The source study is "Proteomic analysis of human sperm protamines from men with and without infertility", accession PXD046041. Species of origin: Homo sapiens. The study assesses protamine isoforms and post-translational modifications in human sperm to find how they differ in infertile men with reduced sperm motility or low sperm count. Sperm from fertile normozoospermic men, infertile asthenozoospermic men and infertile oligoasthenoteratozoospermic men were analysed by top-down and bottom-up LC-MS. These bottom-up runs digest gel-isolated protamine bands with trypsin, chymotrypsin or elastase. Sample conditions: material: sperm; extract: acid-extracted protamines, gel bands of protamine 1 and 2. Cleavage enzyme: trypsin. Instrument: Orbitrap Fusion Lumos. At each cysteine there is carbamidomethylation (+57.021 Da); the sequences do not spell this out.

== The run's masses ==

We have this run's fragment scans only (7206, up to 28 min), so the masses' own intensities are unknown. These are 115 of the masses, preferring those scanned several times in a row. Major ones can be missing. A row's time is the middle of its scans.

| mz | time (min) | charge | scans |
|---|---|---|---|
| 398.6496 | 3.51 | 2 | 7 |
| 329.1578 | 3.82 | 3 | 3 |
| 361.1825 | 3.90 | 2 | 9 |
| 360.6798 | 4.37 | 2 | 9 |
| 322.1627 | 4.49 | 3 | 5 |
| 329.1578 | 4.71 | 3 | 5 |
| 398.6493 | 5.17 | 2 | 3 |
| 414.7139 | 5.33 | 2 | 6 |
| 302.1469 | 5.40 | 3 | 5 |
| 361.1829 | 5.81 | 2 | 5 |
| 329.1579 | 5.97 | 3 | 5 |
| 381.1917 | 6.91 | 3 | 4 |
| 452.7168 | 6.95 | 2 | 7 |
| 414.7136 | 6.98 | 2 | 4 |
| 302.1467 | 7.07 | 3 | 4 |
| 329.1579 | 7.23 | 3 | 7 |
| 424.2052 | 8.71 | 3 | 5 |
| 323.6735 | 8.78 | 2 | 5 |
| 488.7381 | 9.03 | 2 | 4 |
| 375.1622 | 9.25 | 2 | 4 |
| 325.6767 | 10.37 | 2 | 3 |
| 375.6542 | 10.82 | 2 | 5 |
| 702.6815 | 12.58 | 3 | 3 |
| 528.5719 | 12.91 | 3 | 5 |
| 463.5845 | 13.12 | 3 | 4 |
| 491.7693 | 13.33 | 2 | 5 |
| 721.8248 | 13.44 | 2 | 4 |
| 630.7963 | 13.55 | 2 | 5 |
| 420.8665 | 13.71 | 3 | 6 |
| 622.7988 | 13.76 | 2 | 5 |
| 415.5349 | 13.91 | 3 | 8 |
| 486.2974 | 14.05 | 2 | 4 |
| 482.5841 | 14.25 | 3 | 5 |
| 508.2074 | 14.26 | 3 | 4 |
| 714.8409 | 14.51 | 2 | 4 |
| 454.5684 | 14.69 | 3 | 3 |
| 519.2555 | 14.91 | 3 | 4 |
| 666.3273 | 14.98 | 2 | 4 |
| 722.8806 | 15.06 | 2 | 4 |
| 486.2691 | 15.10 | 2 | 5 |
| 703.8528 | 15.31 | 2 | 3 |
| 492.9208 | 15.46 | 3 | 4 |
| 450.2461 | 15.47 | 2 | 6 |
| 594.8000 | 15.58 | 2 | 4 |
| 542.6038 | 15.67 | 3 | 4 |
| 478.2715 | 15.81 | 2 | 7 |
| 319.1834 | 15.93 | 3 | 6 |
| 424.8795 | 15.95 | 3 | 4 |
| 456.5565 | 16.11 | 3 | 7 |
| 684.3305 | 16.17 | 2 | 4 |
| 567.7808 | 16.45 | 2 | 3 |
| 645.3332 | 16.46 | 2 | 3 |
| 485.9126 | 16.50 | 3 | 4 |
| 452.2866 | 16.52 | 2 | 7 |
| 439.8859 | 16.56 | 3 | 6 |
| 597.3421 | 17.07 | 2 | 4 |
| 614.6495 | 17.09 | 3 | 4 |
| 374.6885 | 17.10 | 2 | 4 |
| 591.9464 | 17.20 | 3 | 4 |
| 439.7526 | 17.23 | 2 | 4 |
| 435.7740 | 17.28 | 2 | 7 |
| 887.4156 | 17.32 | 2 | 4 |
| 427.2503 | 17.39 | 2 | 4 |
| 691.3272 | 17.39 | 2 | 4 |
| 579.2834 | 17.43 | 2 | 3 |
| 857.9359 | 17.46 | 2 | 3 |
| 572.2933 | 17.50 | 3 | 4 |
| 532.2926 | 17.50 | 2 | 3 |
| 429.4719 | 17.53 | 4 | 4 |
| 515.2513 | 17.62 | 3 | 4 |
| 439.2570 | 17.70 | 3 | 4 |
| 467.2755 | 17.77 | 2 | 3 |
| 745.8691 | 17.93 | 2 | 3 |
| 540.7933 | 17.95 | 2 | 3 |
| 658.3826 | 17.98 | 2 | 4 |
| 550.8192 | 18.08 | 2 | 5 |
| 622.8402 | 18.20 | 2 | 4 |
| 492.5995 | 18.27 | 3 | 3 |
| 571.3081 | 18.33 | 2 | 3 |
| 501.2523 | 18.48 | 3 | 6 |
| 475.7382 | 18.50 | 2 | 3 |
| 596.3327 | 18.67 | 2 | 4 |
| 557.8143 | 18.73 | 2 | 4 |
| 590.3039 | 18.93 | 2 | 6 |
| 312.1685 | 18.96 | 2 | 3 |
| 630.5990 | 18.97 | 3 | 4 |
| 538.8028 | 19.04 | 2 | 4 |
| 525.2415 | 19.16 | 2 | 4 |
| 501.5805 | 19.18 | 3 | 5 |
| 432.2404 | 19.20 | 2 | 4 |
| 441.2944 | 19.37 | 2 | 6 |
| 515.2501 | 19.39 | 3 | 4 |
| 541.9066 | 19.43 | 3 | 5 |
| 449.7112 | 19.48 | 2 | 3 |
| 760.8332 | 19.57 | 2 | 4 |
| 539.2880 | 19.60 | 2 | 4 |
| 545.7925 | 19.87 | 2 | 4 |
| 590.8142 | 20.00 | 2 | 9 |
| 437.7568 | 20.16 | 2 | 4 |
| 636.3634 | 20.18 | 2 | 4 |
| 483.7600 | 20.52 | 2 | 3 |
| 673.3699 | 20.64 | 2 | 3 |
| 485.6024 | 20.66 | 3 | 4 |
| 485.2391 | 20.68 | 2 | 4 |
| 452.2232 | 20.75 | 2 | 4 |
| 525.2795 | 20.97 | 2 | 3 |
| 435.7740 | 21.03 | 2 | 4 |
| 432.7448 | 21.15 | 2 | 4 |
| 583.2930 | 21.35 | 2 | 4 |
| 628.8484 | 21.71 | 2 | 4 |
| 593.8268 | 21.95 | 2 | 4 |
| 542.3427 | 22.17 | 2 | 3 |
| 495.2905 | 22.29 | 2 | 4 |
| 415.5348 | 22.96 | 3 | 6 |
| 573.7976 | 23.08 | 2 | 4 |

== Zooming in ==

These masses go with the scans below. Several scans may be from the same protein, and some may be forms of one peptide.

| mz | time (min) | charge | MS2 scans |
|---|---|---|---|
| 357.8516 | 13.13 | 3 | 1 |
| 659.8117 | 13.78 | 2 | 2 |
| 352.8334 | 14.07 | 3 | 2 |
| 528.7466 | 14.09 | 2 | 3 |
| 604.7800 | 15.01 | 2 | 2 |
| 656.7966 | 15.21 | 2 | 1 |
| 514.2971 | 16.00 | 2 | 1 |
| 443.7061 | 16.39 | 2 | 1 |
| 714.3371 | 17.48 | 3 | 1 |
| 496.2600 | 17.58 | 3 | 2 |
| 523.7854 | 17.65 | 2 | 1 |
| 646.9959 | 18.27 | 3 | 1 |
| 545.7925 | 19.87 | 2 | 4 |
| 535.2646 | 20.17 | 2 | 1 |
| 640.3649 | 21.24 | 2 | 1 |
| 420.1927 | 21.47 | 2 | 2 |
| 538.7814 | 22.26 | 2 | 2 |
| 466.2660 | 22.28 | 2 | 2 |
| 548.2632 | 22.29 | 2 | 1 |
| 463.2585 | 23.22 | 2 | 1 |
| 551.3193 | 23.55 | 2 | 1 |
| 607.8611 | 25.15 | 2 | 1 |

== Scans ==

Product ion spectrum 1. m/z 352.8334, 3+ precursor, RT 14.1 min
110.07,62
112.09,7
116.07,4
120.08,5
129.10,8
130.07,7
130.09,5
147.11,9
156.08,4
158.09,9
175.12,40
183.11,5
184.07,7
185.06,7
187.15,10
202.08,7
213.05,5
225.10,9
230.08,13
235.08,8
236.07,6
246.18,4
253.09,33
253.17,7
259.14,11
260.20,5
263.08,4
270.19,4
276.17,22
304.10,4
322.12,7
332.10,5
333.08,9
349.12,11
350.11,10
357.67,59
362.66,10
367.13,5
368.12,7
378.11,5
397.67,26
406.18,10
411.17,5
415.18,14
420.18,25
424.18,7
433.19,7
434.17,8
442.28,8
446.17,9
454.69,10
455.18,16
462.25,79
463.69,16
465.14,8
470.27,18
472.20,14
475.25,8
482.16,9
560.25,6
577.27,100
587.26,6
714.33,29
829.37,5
Identified fragments: 175.12 y1 +R | 276.17 y2 +T | 462.25 y3 +W | 577.27 y4 +D | 714.33 y5 +H | 357.67 y5++ | 829.37 y6 +D | 415.18 y6++ | 472.20 y7++ +N | 158.09 y1-NH3 | 259.14 y2-NH3 | 406.18 y6-H2O++ | 463.69 y7-NH3++ | 202.08 ND-CO internal | 225.10 DH-CO internal | 230.08 ND internal | 253.09 DH internal | 368.12 DHD internal | 482.16 NDHD internal | 110.07 Imm-H | 112.09 Imm-R-NH3
Sequence: INDHDWTR (99%)
From: Semenogelin-2 (SEMG2, Q02383)

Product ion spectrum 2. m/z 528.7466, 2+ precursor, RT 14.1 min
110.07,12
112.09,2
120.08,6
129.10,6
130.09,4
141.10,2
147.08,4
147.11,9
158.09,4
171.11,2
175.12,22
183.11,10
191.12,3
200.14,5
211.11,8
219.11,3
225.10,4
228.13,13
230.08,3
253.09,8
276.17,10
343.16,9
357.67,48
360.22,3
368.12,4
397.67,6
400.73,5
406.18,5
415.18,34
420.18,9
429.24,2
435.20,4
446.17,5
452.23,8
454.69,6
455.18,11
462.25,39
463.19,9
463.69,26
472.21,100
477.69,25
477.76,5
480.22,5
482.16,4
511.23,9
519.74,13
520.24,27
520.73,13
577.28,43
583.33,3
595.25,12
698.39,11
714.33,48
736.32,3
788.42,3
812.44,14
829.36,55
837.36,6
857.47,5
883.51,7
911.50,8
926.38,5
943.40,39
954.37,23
The same neutral mass as scan 1, at another charge and at about the same time. Recurring here: scan 1's y2, y3, y4, y5, y5++, y6, y6++ and y7++.
Identified fragments: 175.12 y1 +R | 276.17 y2 +T | 462.25 y3 +W | 577.28 y4 +D | 714.33 y5 +H | 357.67 y5++ | 829.36 y6 +D | 415.18 y6++ | 943.40 y7 +N | 472.21 y7++ | 228.13 b2 +IN | 343.16 b3 +D | 480.22 b4 +H | 595.25 b5 +D | 158.09 y1-NH3 | 406.18 y6-H2O++ | 926.38 y7-NH3 | 463.69 y7-NH3++ | 211.11 b2-NH3 | 200.14 a2 | 452.23 a4 | 519.74 parent-H2O++ | 520.24 parent-NH3++ | 225.10 DH-CO internal | 230.08 ND internal | 253.09 DH internal | 368.12 DHD internal | 482.16 NDHD internal | 110.07 Imm-H | 112.09 Imm-R-NH3
Sequence: INDHDWTR (99%)
From: Semenogelin-2 (SEMG2, Q02383)

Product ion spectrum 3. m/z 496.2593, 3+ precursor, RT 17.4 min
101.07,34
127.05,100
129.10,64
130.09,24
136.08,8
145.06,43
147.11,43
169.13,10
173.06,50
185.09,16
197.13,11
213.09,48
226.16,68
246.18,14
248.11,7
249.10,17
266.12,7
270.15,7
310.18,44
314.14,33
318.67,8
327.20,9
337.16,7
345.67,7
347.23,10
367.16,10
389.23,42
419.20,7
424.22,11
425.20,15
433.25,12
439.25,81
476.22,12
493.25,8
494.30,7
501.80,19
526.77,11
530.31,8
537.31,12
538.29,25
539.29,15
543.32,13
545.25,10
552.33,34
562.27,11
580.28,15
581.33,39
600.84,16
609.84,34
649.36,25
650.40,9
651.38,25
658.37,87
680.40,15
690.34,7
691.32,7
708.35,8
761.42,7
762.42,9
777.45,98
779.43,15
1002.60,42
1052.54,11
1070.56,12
Identified fragments: 147.11 y1 +K | 310.18 y2 +Y | 425.20 y3 +N(deam) | 538.29 y4 +L | 651.38 y5 +L | 779.43 y6 +Q | 266.12 b2 +QH | 493.25 b5 +LGG | 580.28 b6 +S | 708.35 b7 +Q | 129.10 y1-H2O | 130.09 y1-NH3 | 762.42 y6-NH3 | 248.11 b2-H2O | 249.10 b2-NH3 | 419.20 b4-NH3 | 476.22 b5-NH3 | 562.27 b6-H2O | 690.34 b7-H2O | 691.32 b7-NH3 | 345.67 b7-H2O++ | 101.07 a1 | 136.08 Imm-Y
Sequence: QHLGGSQQLLN(deam)YK (98%)
From: Semenogelin-2 (SEMG2, Q02383)

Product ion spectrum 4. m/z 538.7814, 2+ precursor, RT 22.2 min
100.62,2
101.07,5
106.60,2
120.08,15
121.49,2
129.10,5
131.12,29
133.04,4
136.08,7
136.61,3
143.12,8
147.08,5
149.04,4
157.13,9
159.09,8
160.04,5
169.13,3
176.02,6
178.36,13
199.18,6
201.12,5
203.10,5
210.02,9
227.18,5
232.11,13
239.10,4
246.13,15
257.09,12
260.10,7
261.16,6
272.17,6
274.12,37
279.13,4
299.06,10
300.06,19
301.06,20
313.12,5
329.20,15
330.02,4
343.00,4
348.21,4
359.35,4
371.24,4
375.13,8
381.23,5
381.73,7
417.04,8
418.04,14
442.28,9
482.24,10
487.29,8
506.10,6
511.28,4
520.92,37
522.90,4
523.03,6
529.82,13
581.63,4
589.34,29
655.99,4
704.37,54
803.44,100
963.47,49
Identified fragments: 272.17 y2 +PR | 329.20 y3 +G | 442.28 y4 +L | 589.34 y5 +F | 704.37 y6 +D | 803.44 y7 +V | 963.47 y8 +C | 482.24 y8++ | 274.12 b2 +IC | 246.13 a2 | 261.16 FL internal | 375.13 CVD internal | 120.08 Imm-F | 133.04 Imm-C(cam)
Sequence: ICVDFLGPR (99%)
From: Sperm-associated antigen 11B (SPAG11B, Q08648)

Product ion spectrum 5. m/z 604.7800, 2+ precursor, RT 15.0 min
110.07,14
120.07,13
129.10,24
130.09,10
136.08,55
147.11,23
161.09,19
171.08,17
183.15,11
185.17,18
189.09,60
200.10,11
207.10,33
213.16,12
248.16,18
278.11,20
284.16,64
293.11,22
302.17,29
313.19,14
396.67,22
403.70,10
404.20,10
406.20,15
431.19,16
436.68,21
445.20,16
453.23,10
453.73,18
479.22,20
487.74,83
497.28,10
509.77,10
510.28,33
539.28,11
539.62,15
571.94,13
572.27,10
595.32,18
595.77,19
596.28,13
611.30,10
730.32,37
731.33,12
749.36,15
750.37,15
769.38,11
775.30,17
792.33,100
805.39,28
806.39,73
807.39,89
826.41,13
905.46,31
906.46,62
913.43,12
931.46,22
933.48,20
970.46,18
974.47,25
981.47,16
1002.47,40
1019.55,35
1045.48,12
Identified fragments: 120.07 y1 +T | 207.10 y2 +S | 931.46 y8 | 1045.48 y9 +N | 278.11 b2 +YN | 792.33 b6 | 396.67 b6++ | 445.20 b7++ +P | 1002.47 b8 +I | 189.09 y2-H2O | 302.17 y3-H2O | 913.43 y8-H2O | 775.30 b6-NH3 | 436.68 b7-NH3++ | 974.47 a8 | 136.08 Imm-Y
Sequence: YNEDRNPIST (99%)
From: Semenogelin-2 (SEMG2, Q02383)

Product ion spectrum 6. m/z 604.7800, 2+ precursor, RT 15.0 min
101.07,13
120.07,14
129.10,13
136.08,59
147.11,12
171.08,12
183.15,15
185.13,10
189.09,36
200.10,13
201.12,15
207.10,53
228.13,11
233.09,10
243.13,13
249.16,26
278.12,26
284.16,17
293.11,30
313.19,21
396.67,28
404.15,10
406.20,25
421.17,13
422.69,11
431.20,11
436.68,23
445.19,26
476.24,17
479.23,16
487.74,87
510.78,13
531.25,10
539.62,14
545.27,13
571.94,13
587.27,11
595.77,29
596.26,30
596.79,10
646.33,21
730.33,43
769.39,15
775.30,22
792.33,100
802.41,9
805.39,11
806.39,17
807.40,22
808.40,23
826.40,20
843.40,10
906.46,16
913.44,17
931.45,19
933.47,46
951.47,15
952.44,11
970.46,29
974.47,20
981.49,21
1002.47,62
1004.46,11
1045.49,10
The same precursor as scan 5 and at about the same time. Shared peaks include scan 5's b6, b6++, b7++, b8, y1, y2, y8 and y9.
Identified fragments: 120.07 y1 +T | 207.10 y2 +S | 802.41 y7 | 931.45 y8 +E | 1045.49 y9 +N | 278.12 b2 +YN | 792.33 b6 | 396.67 b6++ | 445.19 b7++ +P | 1002.47 b8 +I | 189.09 y2-H2O | 913.44 y8-H2O | 775.30 b6-NH3 | 436.68 b7-NH3++ | 974.47 a8 | 596.26 parent-NH3++ | 136.08 Imm-Y
Sequence: YNEDRNPIST (99%)
From: Semenogelin-2 (SEMG2, Q02383)

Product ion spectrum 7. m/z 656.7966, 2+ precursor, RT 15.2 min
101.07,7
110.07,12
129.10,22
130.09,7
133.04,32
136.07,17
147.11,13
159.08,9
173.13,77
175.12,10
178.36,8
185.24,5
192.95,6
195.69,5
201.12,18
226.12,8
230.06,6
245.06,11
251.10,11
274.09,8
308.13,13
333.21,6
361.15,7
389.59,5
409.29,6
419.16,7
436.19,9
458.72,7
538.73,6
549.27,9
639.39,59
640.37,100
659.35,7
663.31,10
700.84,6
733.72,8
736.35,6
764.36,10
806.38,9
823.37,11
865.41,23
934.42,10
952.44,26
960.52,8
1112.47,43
Identified fragments: 147.11 y1 +K | 436.19 y3 +Q(deam)C | 549.27 y4 +I | 663.31 y5 +N | 764.36 y6 +T | 865.41 y7 +T | 952.44 y8 +S | 1112.47 y9 +C | 201.12 b2 +SI | 361.15 b3 +C | 129.10 y1-H2O | 130.09 y1-NH3 | 419.16 y3-NH3 | 934.42 y8-H2O | 173.13 a2 | 133.04 Imm-C(cam)
Sequence: SICSTTNIQ(deam)CK (98%)
From: Ribonuclease 4 (RNASE4, P34096)

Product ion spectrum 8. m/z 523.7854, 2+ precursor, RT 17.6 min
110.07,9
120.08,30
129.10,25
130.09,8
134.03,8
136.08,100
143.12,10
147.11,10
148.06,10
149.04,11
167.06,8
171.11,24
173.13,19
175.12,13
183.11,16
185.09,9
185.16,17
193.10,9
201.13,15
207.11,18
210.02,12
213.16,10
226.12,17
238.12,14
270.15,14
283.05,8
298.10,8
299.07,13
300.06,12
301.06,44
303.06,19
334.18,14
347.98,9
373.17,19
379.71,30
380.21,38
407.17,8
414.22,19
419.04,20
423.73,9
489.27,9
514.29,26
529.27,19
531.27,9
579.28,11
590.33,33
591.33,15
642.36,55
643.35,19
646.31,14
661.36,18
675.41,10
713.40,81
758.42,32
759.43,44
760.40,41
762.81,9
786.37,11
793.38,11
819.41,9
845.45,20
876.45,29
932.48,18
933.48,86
Identified fragments: 148.06 y1 +E | 373.17 y3 +PQ | 529.27 y4 +R | 642.36 y5 +L | 713.40 y6 +A | 876.45 y7 +Y | 933.48 y8 +G | 171.11 b2 +LG | 334.18 b3 +Y | 143.12 a2 | 136.08 Imm-Y
Sequence: LGYALRPQE (98%)
From: L-amino-acid oxidase (IL4I1, Q96RQ9)

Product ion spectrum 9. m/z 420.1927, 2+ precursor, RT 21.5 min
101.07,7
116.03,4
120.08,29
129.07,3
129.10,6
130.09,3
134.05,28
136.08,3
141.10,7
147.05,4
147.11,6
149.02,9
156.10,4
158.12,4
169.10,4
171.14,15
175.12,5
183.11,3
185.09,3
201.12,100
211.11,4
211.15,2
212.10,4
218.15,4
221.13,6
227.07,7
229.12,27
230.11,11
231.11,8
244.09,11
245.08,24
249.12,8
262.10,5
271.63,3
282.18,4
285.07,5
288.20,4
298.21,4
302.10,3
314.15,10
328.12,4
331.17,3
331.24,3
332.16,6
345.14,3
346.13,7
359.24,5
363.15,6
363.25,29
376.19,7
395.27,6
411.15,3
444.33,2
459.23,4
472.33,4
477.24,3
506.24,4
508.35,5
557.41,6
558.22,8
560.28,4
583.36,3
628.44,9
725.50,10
Identified fragments: 134.05 y1 +D | 262.10 y2 +Q | 363.15 y3 +T | 229.12 b2 +DI | 376.19 b3 +F | 477.24 b4 +T | 116.03 y1-H2O | 244.09 y2-H2O | 245.08 y2-NH3 | 345.14 y3-H2O | 346.13 y3-NH3 | 211.11 b2-H2O | 459.23 b4-H2O | 560.28 b5-H2O | 201.12 a2 | 212.10 TQ-H2O internal | 221.13 FT-CO internal | 230.11 TQ internal | 231.11 FT-H2O internal | 249.12 FT internal | 101.07 Imm-Q | 120.08 Imm-F
Sequence: DIFTTQD (95%)
From: Semenogelin-2 (SEMG2, Q02383)

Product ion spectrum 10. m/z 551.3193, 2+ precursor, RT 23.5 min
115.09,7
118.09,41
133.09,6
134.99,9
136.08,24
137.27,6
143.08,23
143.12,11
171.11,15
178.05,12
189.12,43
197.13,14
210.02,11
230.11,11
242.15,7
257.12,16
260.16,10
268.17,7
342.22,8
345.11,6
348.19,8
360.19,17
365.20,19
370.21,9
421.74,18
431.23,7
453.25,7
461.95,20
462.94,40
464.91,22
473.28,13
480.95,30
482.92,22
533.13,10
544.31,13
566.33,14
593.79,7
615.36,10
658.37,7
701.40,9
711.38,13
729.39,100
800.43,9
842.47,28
Identified fragments: 118.09 y1 +V | 189.12 y2 +A | 260.16 y3 +A | 171.11 b2 +IG | 242.15 b3 +A | 370.21 b5 +GA | 566.33 b7 +PV | 729.39 b8 +Y | 842.47 b9 +L | 711.38 b8-H2O | 143.12 a2 | 342.22 a5 | 701.40 a8 | 115.09 AA-CO internal | 143.08 AA internal | 197.13 PV internal | 257.12 GAGA internal | 268.17 APV internal | 348.19 YLA internal | 360.19 PVY internal | 431.23 APVY internal | 473.28 PVYL internal | 544.31 PVYLA internal | 615.36 PVYLAA internal | 136.08 Imm-Y
Sequence: IGAGAPVYLAAV (99%)
From: Histone H2A type 1-A (H2AC1, Q96QV6)

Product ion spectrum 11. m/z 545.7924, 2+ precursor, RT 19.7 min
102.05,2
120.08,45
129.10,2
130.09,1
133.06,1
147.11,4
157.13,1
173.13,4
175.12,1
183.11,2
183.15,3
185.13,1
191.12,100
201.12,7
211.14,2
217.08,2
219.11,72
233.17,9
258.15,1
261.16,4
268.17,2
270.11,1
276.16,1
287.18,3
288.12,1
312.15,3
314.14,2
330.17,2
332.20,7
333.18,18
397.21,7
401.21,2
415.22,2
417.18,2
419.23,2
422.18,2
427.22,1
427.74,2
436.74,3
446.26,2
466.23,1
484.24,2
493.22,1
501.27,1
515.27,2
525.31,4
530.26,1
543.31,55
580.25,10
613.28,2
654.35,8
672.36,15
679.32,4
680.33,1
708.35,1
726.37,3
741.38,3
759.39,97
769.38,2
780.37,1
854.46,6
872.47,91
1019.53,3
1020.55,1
Identified fragments: 147.11 y1 +K | 276.16 y2 +E | 333.18 y3 +G | 446.26 y4 +I | 543.31 y5 +P | 672.36 y6 +E | 759.39 y7 +S | 872.47 y8 +L | 436.74 y8++ | 1019.53 y9 +F | 219.11 b2 +AF | 332.20 b3 +L | 419.23 b4 +S | 129.10 y1-H2O | 130.09 y1-NH3 | 258.15 y2-H2O | 525.31 y5-H2O | 654.35 y6-H2O | 741.38 y7-H2O | 854.46 y8-H2O | 427.74 y8-H2O++ | 501.27 y9-H2O++ | 530.26 b5-H2O | 191.12 a2 | 173.13 LS-CO internal | 183.11 LS-H2O internal | 183.15 PI-CO internal | 201.12 LS internal | 211.14 PI internal | 217.08 SE internal | 233.17 FL-CO internal | 261.16 FL internal | 268.17 PIG internal | 312.15 LSE-H2O internal | 314.14 SEP internal | 330.17 LSE internal | 397.21 EPIG internal | 427.22 LSEP internal | 102.05 Imm-E | 120.08 Imm-F
Sequence: AFLSEPIGEK (99%)
From: Isoform 2 of Barrier-to-autointegration factor-like protein (BANF2, Q9H503-2) (or a close relative)

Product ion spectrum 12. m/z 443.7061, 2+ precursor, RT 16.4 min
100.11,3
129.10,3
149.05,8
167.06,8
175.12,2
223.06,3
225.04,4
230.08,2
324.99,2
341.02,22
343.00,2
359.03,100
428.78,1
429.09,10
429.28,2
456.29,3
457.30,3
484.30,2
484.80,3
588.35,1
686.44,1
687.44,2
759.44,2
Identified fragments: 175.12 y1 +R
Sequence: SDAAGYFR (30%)
From: Testis-specific H1 histone (H1-7, Q75WM6), if the peptide is right

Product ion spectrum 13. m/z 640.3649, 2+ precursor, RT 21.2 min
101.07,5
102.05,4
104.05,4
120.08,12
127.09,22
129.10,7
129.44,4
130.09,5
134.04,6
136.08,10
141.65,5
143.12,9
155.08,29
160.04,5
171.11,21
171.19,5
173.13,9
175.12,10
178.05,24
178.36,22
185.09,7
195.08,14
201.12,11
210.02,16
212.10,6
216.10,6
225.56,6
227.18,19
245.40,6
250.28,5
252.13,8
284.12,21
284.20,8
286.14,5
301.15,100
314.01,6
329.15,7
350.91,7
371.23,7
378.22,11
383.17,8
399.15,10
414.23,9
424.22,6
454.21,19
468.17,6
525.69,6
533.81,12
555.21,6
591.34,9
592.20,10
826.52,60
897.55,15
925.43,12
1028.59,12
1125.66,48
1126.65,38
Identified fragments: 175.12 y1 +R | 826.52 y7 | 897.55 y8 +A | 1028.59 y9 +M | 1125.66 y10 +P | 155.08 b2 +GP | 252.13 b3 +P | 383.17 b4 +M | 454.21 b5 +A | 127.09 a2 | 101.07 Imm-Q | 104.05 Imm-M
Sequence: GPPMAPIIISQR (90%)
From: Isoform 2 of Testis-expressed basic protein 1 (TSBP1, Q5SRN2-2) (or a close relative)

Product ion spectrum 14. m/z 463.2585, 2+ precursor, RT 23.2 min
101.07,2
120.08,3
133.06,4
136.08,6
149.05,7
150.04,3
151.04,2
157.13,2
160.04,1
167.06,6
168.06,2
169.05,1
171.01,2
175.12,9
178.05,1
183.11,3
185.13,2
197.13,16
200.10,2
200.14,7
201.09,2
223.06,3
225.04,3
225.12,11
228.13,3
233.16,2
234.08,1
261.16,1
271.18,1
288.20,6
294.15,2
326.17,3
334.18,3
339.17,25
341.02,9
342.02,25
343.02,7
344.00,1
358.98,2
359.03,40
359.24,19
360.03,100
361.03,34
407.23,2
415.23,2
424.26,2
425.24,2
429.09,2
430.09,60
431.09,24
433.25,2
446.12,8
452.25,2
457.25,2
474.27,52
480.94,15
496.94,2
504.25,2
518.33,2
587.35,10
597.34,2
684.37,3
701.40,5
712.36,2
Identified fragments: 175.12 y1 +R | 288.20 y2 +L | 359.24 y3 +A | 474.27 y4 +D | 587.35 y5 +I | 701.40 y6 +N | 225.12 b2 +(pyro)-QL | 339.17 b3 +N | 452.25 b4 +I | 271.18 y2-NH3 | 457.25 y4-NH3 | 684.37 y6-NH3 | 197.13 a2 | 424.26 a4 | 101.07 Imm-Q
Sequence: (pyro)-QLNIDALR (99%)
From: Protein SPMIP1 (SPMIP1, A0A1B0GUX0)

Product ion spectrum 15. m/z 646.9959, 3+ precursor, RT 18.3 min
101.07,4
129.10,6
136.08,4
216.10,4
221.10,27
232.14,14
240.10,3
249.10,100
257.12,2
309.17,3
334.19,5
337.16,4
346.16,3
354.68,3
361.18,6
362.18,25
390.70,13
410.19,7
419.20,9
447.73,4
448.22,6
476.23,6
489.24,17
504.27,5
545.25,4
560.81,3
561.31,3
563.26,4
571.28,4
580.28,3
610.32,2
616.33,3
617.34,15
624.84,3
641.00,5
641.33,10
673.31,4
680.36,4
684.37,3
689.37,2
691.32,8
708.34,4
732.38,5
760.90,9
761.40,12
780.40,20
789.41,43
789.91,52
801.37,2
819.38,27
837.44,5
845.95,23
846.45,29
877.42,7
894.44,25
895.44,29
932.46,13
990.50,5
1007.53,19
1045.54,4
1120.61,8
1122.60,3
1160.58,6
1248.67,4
Identified fragments: 232.14 y2 +GR | 361.18 y3 +E | 489.24 y4 +Q | 617.34 y5 +K | 309.17 y5++ | 780.40 y6 +Y | 390.70 y6++ | 894.44 y7 +N | 447.73 y7++ | 1007.53 y8 +L | 504.27 y8++ | 1120.61 y9 +L | 560.81 y9++ | 1248.67 y10 +Q | 624.84 y10++ | 732.38 y12++ +SQ | 760.90 y13++ +G | 789.41 y14++ +G | 845.95 y15++ +L | 249.10 b2 +(pyro)-QH | 362.18 b3 +L | 419.20 b4 +G | 476.23 b5 +G | 563.26 b6 +S | 691.32 b7 +Q | 346.16 b7++ | 819.38 b8 +Q | 410.19 b8++ | 932.46 b9 +L | 1045.54 b10 +L | 789.91 b14++ | 877.42 y7-NH3 | 990.50 y8-NH3 | 616.33 y10-NH3++ | 680.36 y11-NH3++ | 837.44 y15-NH3++ | 545.25 b6-H2O | 673.31 b7-H2O | 337.16 b7-H2O++ | 801.37 b8-H2O | 221.10 a2 | 334.19 a3 | 641.00 parent-H2O+++ | 641.33 parent-NH3+++ | 216.10 SQ internal | 257.12 QQ internal | 101.07 Imm-Q | 136.08 Imm-Y | 761.40 y13++ isotope | 846.45 y15++ isotope
Sequence: (pyro)-QHLGGSQQLLNYKQEGR (99%)
From: Semenogelin-2 (SEMG2, Q02383)

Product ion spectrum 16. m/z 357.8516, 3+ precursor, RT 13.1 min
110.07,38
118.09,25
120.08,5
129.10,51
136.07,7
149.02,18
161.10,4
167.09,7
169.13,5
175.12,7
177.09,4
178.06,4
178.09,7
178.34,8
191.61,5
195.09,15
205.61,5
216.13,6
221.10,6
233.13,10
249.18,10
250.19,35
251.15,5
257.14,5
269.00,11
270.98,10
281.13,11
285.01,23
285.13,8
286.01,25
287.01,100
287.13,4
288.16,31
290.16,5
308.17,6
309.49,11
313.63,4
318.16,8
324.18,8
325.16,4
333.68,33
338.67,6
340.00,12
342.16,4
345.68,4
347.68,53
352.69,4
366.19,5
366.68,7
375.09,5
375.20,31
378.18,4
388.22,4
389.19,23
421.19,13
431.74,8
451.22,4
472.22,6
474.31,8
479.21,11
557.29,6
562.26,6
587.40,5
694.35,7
Identified fragments: 118.09 y1 +V | 216.13 b2 +SK | 205.61 b4++ +GH | 557.29 b5 +F | 694.35 b6 +H | 347.68 b6++ | 421.19 b7++ +M(ox) | 338.67 b6-H2O++ | 110.07 Imm-H | 120.08 Imm-F
Sequence: SKGHFHM(ox)IV (98%)
From: Semenogelin-2 (SEMG2, Q02383)

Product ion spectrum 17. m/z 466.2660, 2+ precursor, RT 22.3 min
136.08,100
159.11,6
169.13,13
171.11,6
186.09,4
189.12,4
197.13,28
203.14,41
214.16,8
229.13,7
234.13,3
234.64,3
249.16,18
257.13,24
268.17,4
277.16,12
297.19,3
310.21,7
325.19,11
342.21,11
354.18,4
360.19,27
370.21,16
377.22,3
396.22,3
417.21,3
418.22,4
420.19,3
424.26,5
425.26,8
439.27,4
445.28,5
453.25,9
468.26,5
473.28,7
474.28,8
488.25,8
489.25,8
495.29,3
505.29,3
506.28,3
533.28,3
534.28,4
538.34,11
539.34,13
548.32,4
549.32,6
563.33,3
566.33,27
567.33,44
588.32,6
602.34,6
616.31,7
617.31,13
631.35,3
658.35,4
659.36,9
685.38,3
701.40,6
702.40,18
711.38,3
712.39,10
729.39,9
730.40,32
Relative to scan 10, this peptide measures about 170.11 Da lighter. Recurring here: scan 10's b2, b5, b7 and b8.
Identified fragments: 203.14 y2 +LA | 171.11 b2 +IG | 370.21 b5 +AGA | 566.33 b7 +PV | 729.39 b8 +Y | 548.32 b7-H2O | 711.38 b8-H2O | 214.16 a3 | 342.21 a5 | 538.34 a7 | 701.40 a8 | 186.09 GAG internal | 257.13 GAGA internal | 268.17 APV internal | 325.19 GAPV internal | 360.19 PVY internal | 473.28 PVYL internal | 136.08 Imm-Y
Sequence: IGAGAPVYLA (55%)
From: Histone H2A type 1-A (H2AC1, Q96QV6), if the peptide is right

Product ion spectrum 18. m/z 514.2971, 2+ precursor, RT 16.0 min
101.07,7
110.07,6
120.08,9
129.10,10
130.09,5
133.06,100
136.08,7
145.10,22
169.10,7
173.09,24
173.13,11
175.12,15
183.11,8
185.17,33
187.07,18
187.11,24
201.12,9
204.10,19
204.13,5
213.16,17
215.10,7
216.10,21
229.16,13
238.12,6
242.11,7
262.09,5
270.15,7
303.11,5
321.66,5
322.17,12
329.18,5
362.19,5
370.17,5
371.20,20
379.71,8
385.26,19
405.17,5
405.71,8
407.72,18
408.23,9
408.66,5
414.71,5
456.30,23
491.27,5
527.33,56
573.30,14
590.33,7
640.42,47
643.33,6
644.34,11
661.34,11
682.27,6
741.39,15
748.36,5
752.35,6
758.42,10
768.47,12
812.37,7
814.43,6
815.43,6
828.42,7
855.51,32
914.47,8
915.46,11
Identified fragments: 175.12 y1 +R | 385.26 y3 +PI | 456.30 y4 +A | 527.33 y5 +A | 640.42 y6 +L | 768.47 y7 +Q | 855.51 y8 +S | 173.09 b2 +TA | 242.11 b3-H2O | 370.17 b4-H2O | 145.10 a2 | 329.18 SQL internal | 101.07 Imm-Q
Sequence: TASQLAAPIR (99%)
From: Isoform 2 of Testis-expressed basic protein 1 (TSBP1, Q5SRN2-2)

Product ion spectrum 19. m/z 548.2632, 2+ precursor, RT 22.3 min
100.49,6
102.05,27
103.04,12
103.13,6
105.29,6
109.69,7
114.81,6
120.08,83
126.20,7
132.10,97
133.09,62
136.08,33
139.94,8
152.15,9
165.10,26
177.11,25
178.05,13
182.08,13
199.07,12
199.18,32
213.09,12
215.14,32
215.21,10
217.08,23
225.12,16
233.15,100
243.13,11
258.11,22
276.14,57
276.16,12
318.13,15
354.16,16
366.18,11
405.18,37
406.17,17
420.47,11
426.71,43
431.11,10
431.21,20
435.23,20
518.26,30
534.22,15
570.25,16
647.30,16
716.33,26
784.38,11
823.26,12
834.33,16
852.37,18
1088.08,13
Identified fragments: 132.10 y1 +L | 233.15 y2 +T | 276.14 b2 +FQ | 405.18 b3 +E | 518.26 b4 +L | 647.30 b5 +E | 215.14 y2-H2O | 431.21 y4-H2O | 716.33 b6-H2O | 199.07 ES-H2O internal | 217.08 ES internal | 225.12 EL-H2O internal | 243.13 EL internal | 258.11 QE internal | 318.13 SET internal | 102.05 Imm-E | 120.08 Imm-F
Sequence: FQELESETL (99%)
From: Prostatic acid phosphatase (ACP3, P15309)

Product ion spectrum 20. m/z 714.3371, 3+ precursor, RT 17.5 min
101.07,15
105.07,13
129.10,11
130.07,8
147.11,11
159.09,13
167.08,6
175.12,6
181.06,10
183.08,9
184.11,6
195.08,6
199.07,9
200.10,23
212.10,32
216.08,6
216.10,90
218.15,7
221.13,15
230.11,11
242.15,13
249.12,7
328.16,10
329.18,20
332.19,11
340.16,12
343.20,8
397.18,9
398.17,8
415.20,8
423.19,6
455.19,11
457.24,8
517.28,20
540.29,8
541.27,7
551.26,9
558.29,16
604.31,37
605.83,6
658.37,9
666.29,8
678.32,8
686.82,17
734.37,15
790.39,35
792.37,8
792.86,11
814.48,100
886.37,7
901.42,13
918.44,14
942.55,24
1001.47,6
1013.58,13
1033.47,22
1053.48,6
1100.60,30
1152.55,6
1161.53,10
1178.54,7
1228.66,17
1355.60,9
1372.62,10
Identified fragments: 147.11 y1 +K | 218.15 y2 +A | 332.19 y3 +N | 517.28 y5 +GQ | 604.31 y6 +S | 790.39 y7 +W | 918.44 y8 +Q | 1033.47 y9 +D | 1161.53 y10 +Q | 1372.62 y12 +PN | 686.82 y12++ | 792.37 y14++ +PN | 216.10 b2 +SQ | 329.18 b3 +I | 457.24 b4 +Q | 558.29 b5 +T | 129.10 y1-H2O | 901.42 y8-NH3 | 1355.60 y12-NH3 | 678.32 y12-NH3++ | 199.07 b2-NH3 | 540.29 b5-H2O | 541.27 b5-NH3 | 184.11 PN-CO internal | 212.10 PN internal | 230.11 QT internal | 242.15 QI internal | 340.16 PNQ internal | 343.20 IQT internal | 455.19 PNQD internal | 551.26 PNPNQ internal | 666.29 PNPNQD internal | 101.07 Imm-Q | 159.09 Imm-W
Sequence: SQIQTPNPNQDQWSGQNAK (99%)
From: Semenogelin-2 (SEMG2, Q02383)

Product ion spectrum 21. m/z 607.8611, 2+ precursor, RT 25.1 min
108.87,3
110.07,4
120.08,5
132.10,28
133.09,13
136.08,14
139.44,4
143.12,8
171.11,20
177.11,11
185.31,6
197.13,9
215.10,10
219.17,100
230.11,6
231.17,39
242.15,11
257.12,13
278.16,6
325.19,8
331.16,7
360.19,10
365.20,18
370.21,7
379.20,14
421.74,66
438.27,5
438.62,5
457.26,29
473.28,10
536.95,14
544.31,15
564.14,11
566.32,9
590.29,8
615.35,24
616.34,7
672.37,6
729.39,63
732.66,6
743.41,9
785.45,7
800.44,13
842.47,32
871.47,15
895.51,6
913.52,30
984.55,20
Compared with scan 10, this peptide measures about 113.08 Da heavier. Shared peaks include that scan's b2, b3, b5, b7, b8 and b9. Moved by the same mass: that scan's y1 to 231.17 (y2 here).
Identified fragments: 132.10 y1 +L | 231.17 y2 +V | 171.11 b2 +IG | 242.15 b3 +A | 370.21 b5 +GA | 566.32 b7 +PV | 729.39 b8 +Y | 842.47 b9 +L | 913.52 b10 +A | 984.55 b11 +A | 895.51 b10-H2O | 143.12 a2 | 257.12 GAGA internal | 325.19 GAPV internal | 360.19 PVY internal | 473.28 PVYL internal | 544.31 PVYLA internal | 615.35 PVYLAA internal | 136.08 Imm-Y
Sequence: IGAGAPVYLAAVL (99%)
From: Histone H2A type 1-A (H2AC1, Q96QV6)

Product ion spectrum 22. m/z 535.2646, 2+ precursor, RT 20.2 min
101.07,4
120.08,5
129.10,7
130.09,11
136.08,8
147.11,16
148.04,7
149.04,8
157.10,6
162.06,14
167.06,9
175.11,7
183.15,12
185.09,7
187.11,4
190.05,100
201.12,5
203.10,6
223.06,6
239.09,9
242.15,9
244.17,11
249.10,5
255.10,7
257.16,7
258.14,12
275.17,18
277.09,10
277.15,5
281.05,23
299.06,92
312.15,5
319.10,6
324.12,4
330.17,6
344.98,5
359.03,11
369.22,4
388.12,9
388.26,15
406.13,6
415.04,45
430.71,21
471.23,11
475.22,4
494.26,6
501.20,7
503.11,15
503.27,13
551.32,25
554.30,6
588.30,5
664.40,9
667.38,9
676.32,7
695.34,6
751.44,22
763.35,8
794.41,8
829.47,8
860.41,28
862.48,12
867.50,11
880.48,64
Identified fragments: 147.11 y1 +K | 275.17 y2 +Q | 388.26 y3 +L | 551.32 y4 +Y | 664.40 y5 +I | 751.44 y6 +S | 880.48 y7 +E | 190.05 b1 +(ac)-M(ox) | 319.10 b2 +E | 406.13 b3 +S | 129.10 y1-H2O | 130.09 y1-NH3 | 257.16 y2-H2O | 258.14 y2-NH3 | 255.10 b2-CH4SO | 388.12 b3-H2O | 501.20 b4-H2O | 162.06 a1 | 503.27 parent-CH4SO++ | 201.12 SI internal | 242.15 LQ internal | 277.15 IY internal | 312.15 ESI-H2O internal | 330.17 ESI internal | 101.07 Imm-Q | 136.08 Imm-Y
Sequence: (ac)-M(ox)ESIYLQK (99%)
From: DPY30 domain-containing protein 1 (DYDC1, Q8WWB3)

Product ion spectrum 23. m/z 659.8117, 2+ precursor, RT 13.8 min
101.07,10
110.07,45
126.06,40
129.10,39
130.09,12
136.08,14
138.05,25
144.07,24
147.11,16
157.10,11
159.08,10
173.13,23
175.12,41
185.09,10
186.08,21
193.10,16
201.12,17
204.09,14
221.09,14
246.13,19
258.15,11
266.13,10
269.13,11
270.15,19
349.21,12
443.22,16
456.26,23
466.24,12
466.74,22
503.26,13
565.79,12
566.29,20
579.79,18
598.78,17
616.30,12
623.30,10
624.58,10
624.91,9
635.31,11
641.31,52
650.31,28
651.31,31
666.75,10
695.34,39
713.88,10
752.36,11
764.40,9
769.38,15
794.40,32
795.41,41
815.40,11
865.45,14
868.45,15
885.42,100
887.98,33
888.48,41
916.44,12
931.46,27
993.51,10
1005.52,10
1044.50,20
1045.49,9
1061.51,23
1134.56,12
Identified fragments: 175.12 y1 +R | 456.26 y4 +PPS | 815.40 y7 +TEE | 916.44 y8 +T | 1044.50 y9 +Q | 246.13 a2 | 650.31 parent-H2O++ | 101.07 Imm-Q
Sequence: CLQTTEEPPSR as its M+1 isotope (65%)
From: Isoform 2 of Testis-expressed basic protein 1 (TSBP1, Q5SRN2-2) (or a close relative), if the peptide is right

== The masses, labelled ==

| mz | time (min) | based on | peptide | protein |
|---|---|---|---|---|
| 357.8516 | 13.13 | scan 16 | SKGHFHM(ox)IV | SEMG2 |
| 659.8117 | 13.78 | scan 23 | CLQTTEEPPSR as its M+1 isotope (uncertain) | TSBP1 (or a close relative), if the peptide is right |
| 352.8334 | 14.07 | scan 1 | INDHDWTR | SEMG2 |
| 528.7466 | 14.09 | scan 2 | INDHDWTR | SEMG2 |
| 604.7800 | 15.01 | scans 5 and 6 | YNEDRNPIST | SEMG2 |
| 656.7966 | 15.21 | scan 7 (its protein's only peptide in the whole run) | SICSTTNIQ(deam)CK | RNASE4 (rests on one peptide) |
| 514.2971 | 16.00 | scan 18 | TASQLAAPIR | TSBP1 |
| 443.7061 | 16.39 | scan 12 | SDAAGYFR (only a guess) | H1-7, if the peptide is right |
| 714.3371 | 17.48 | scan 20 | SQIQTPNPNQDQWSGQNAK | SEMG2 |
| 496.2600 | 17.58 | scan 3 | QHLGGSQQLLN(deam)YK | SEMG2 |
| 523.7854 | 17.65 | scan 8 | LGYALRPQE | IL4I1 |
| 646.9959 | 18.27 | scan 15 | (pyro)-QHLGGSQQLLNYKQEGR | SEMG2 |
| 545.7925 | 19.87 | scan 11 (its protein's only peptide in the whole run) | AFLSEPIGEK | BANF2 (or a close relative) (rests on one peptide) |
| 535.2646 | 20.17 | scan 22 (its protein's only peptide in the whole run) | (ac)-M(ox)ESIYLQK | DYDC1 (rests on one peptide) |
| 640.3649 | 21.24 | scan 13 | GPPMAPIIISQR | TSBP1 (or a close relative) |
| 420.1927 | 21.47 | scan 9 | DIFTTQD | SEMG2 |
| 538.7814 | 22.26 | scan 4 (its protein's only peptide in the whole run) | ICVDFLGPR | SPAG11B (rests on one peptide) |
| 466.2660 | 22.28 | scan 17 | IGAGAPVYLA (uncertain) | H2AC1, if the peptide is right |
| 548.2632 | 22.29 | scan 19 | FQELESETL | ACP3 |
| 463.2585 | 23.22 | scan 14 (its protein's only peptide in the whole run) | (pyro)-QLNIDALR | SPMIP1 (rests on one peptide) |
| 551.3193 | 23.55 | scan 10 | IGAGAPVYLAAV | H2AC1 |
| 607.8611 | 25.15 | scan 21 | IGAGAPVYLAAVL | H2AC1 |

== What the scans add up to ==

- Scans 1, 2, 3, 5, 6, 9, 15, 16 and 20: 7 peptides of Semenogelin-2 (SEMG2, Q02383). These scans cover residues 73-80, 98-114, 119-127, 252-258, 506-524 and 573-582 of its 582 residues.
- Scans 10 and 21: 2 peptides of Histone H2A type 1-A (H2AC1, Q96QV6). These scans cover residues 44-56 of its 131 residues. Scan 17 may belong here too.
- Scans 13 and 18: 2 peptides of Isoform 2 of Testis-expressed basic protein 1 (TSBP1, Q5SRN2-2). These scans cover residues 172-193 of its 562 residues. 1 of the peptides could also come from a close relative. Scan 23 may belong here too.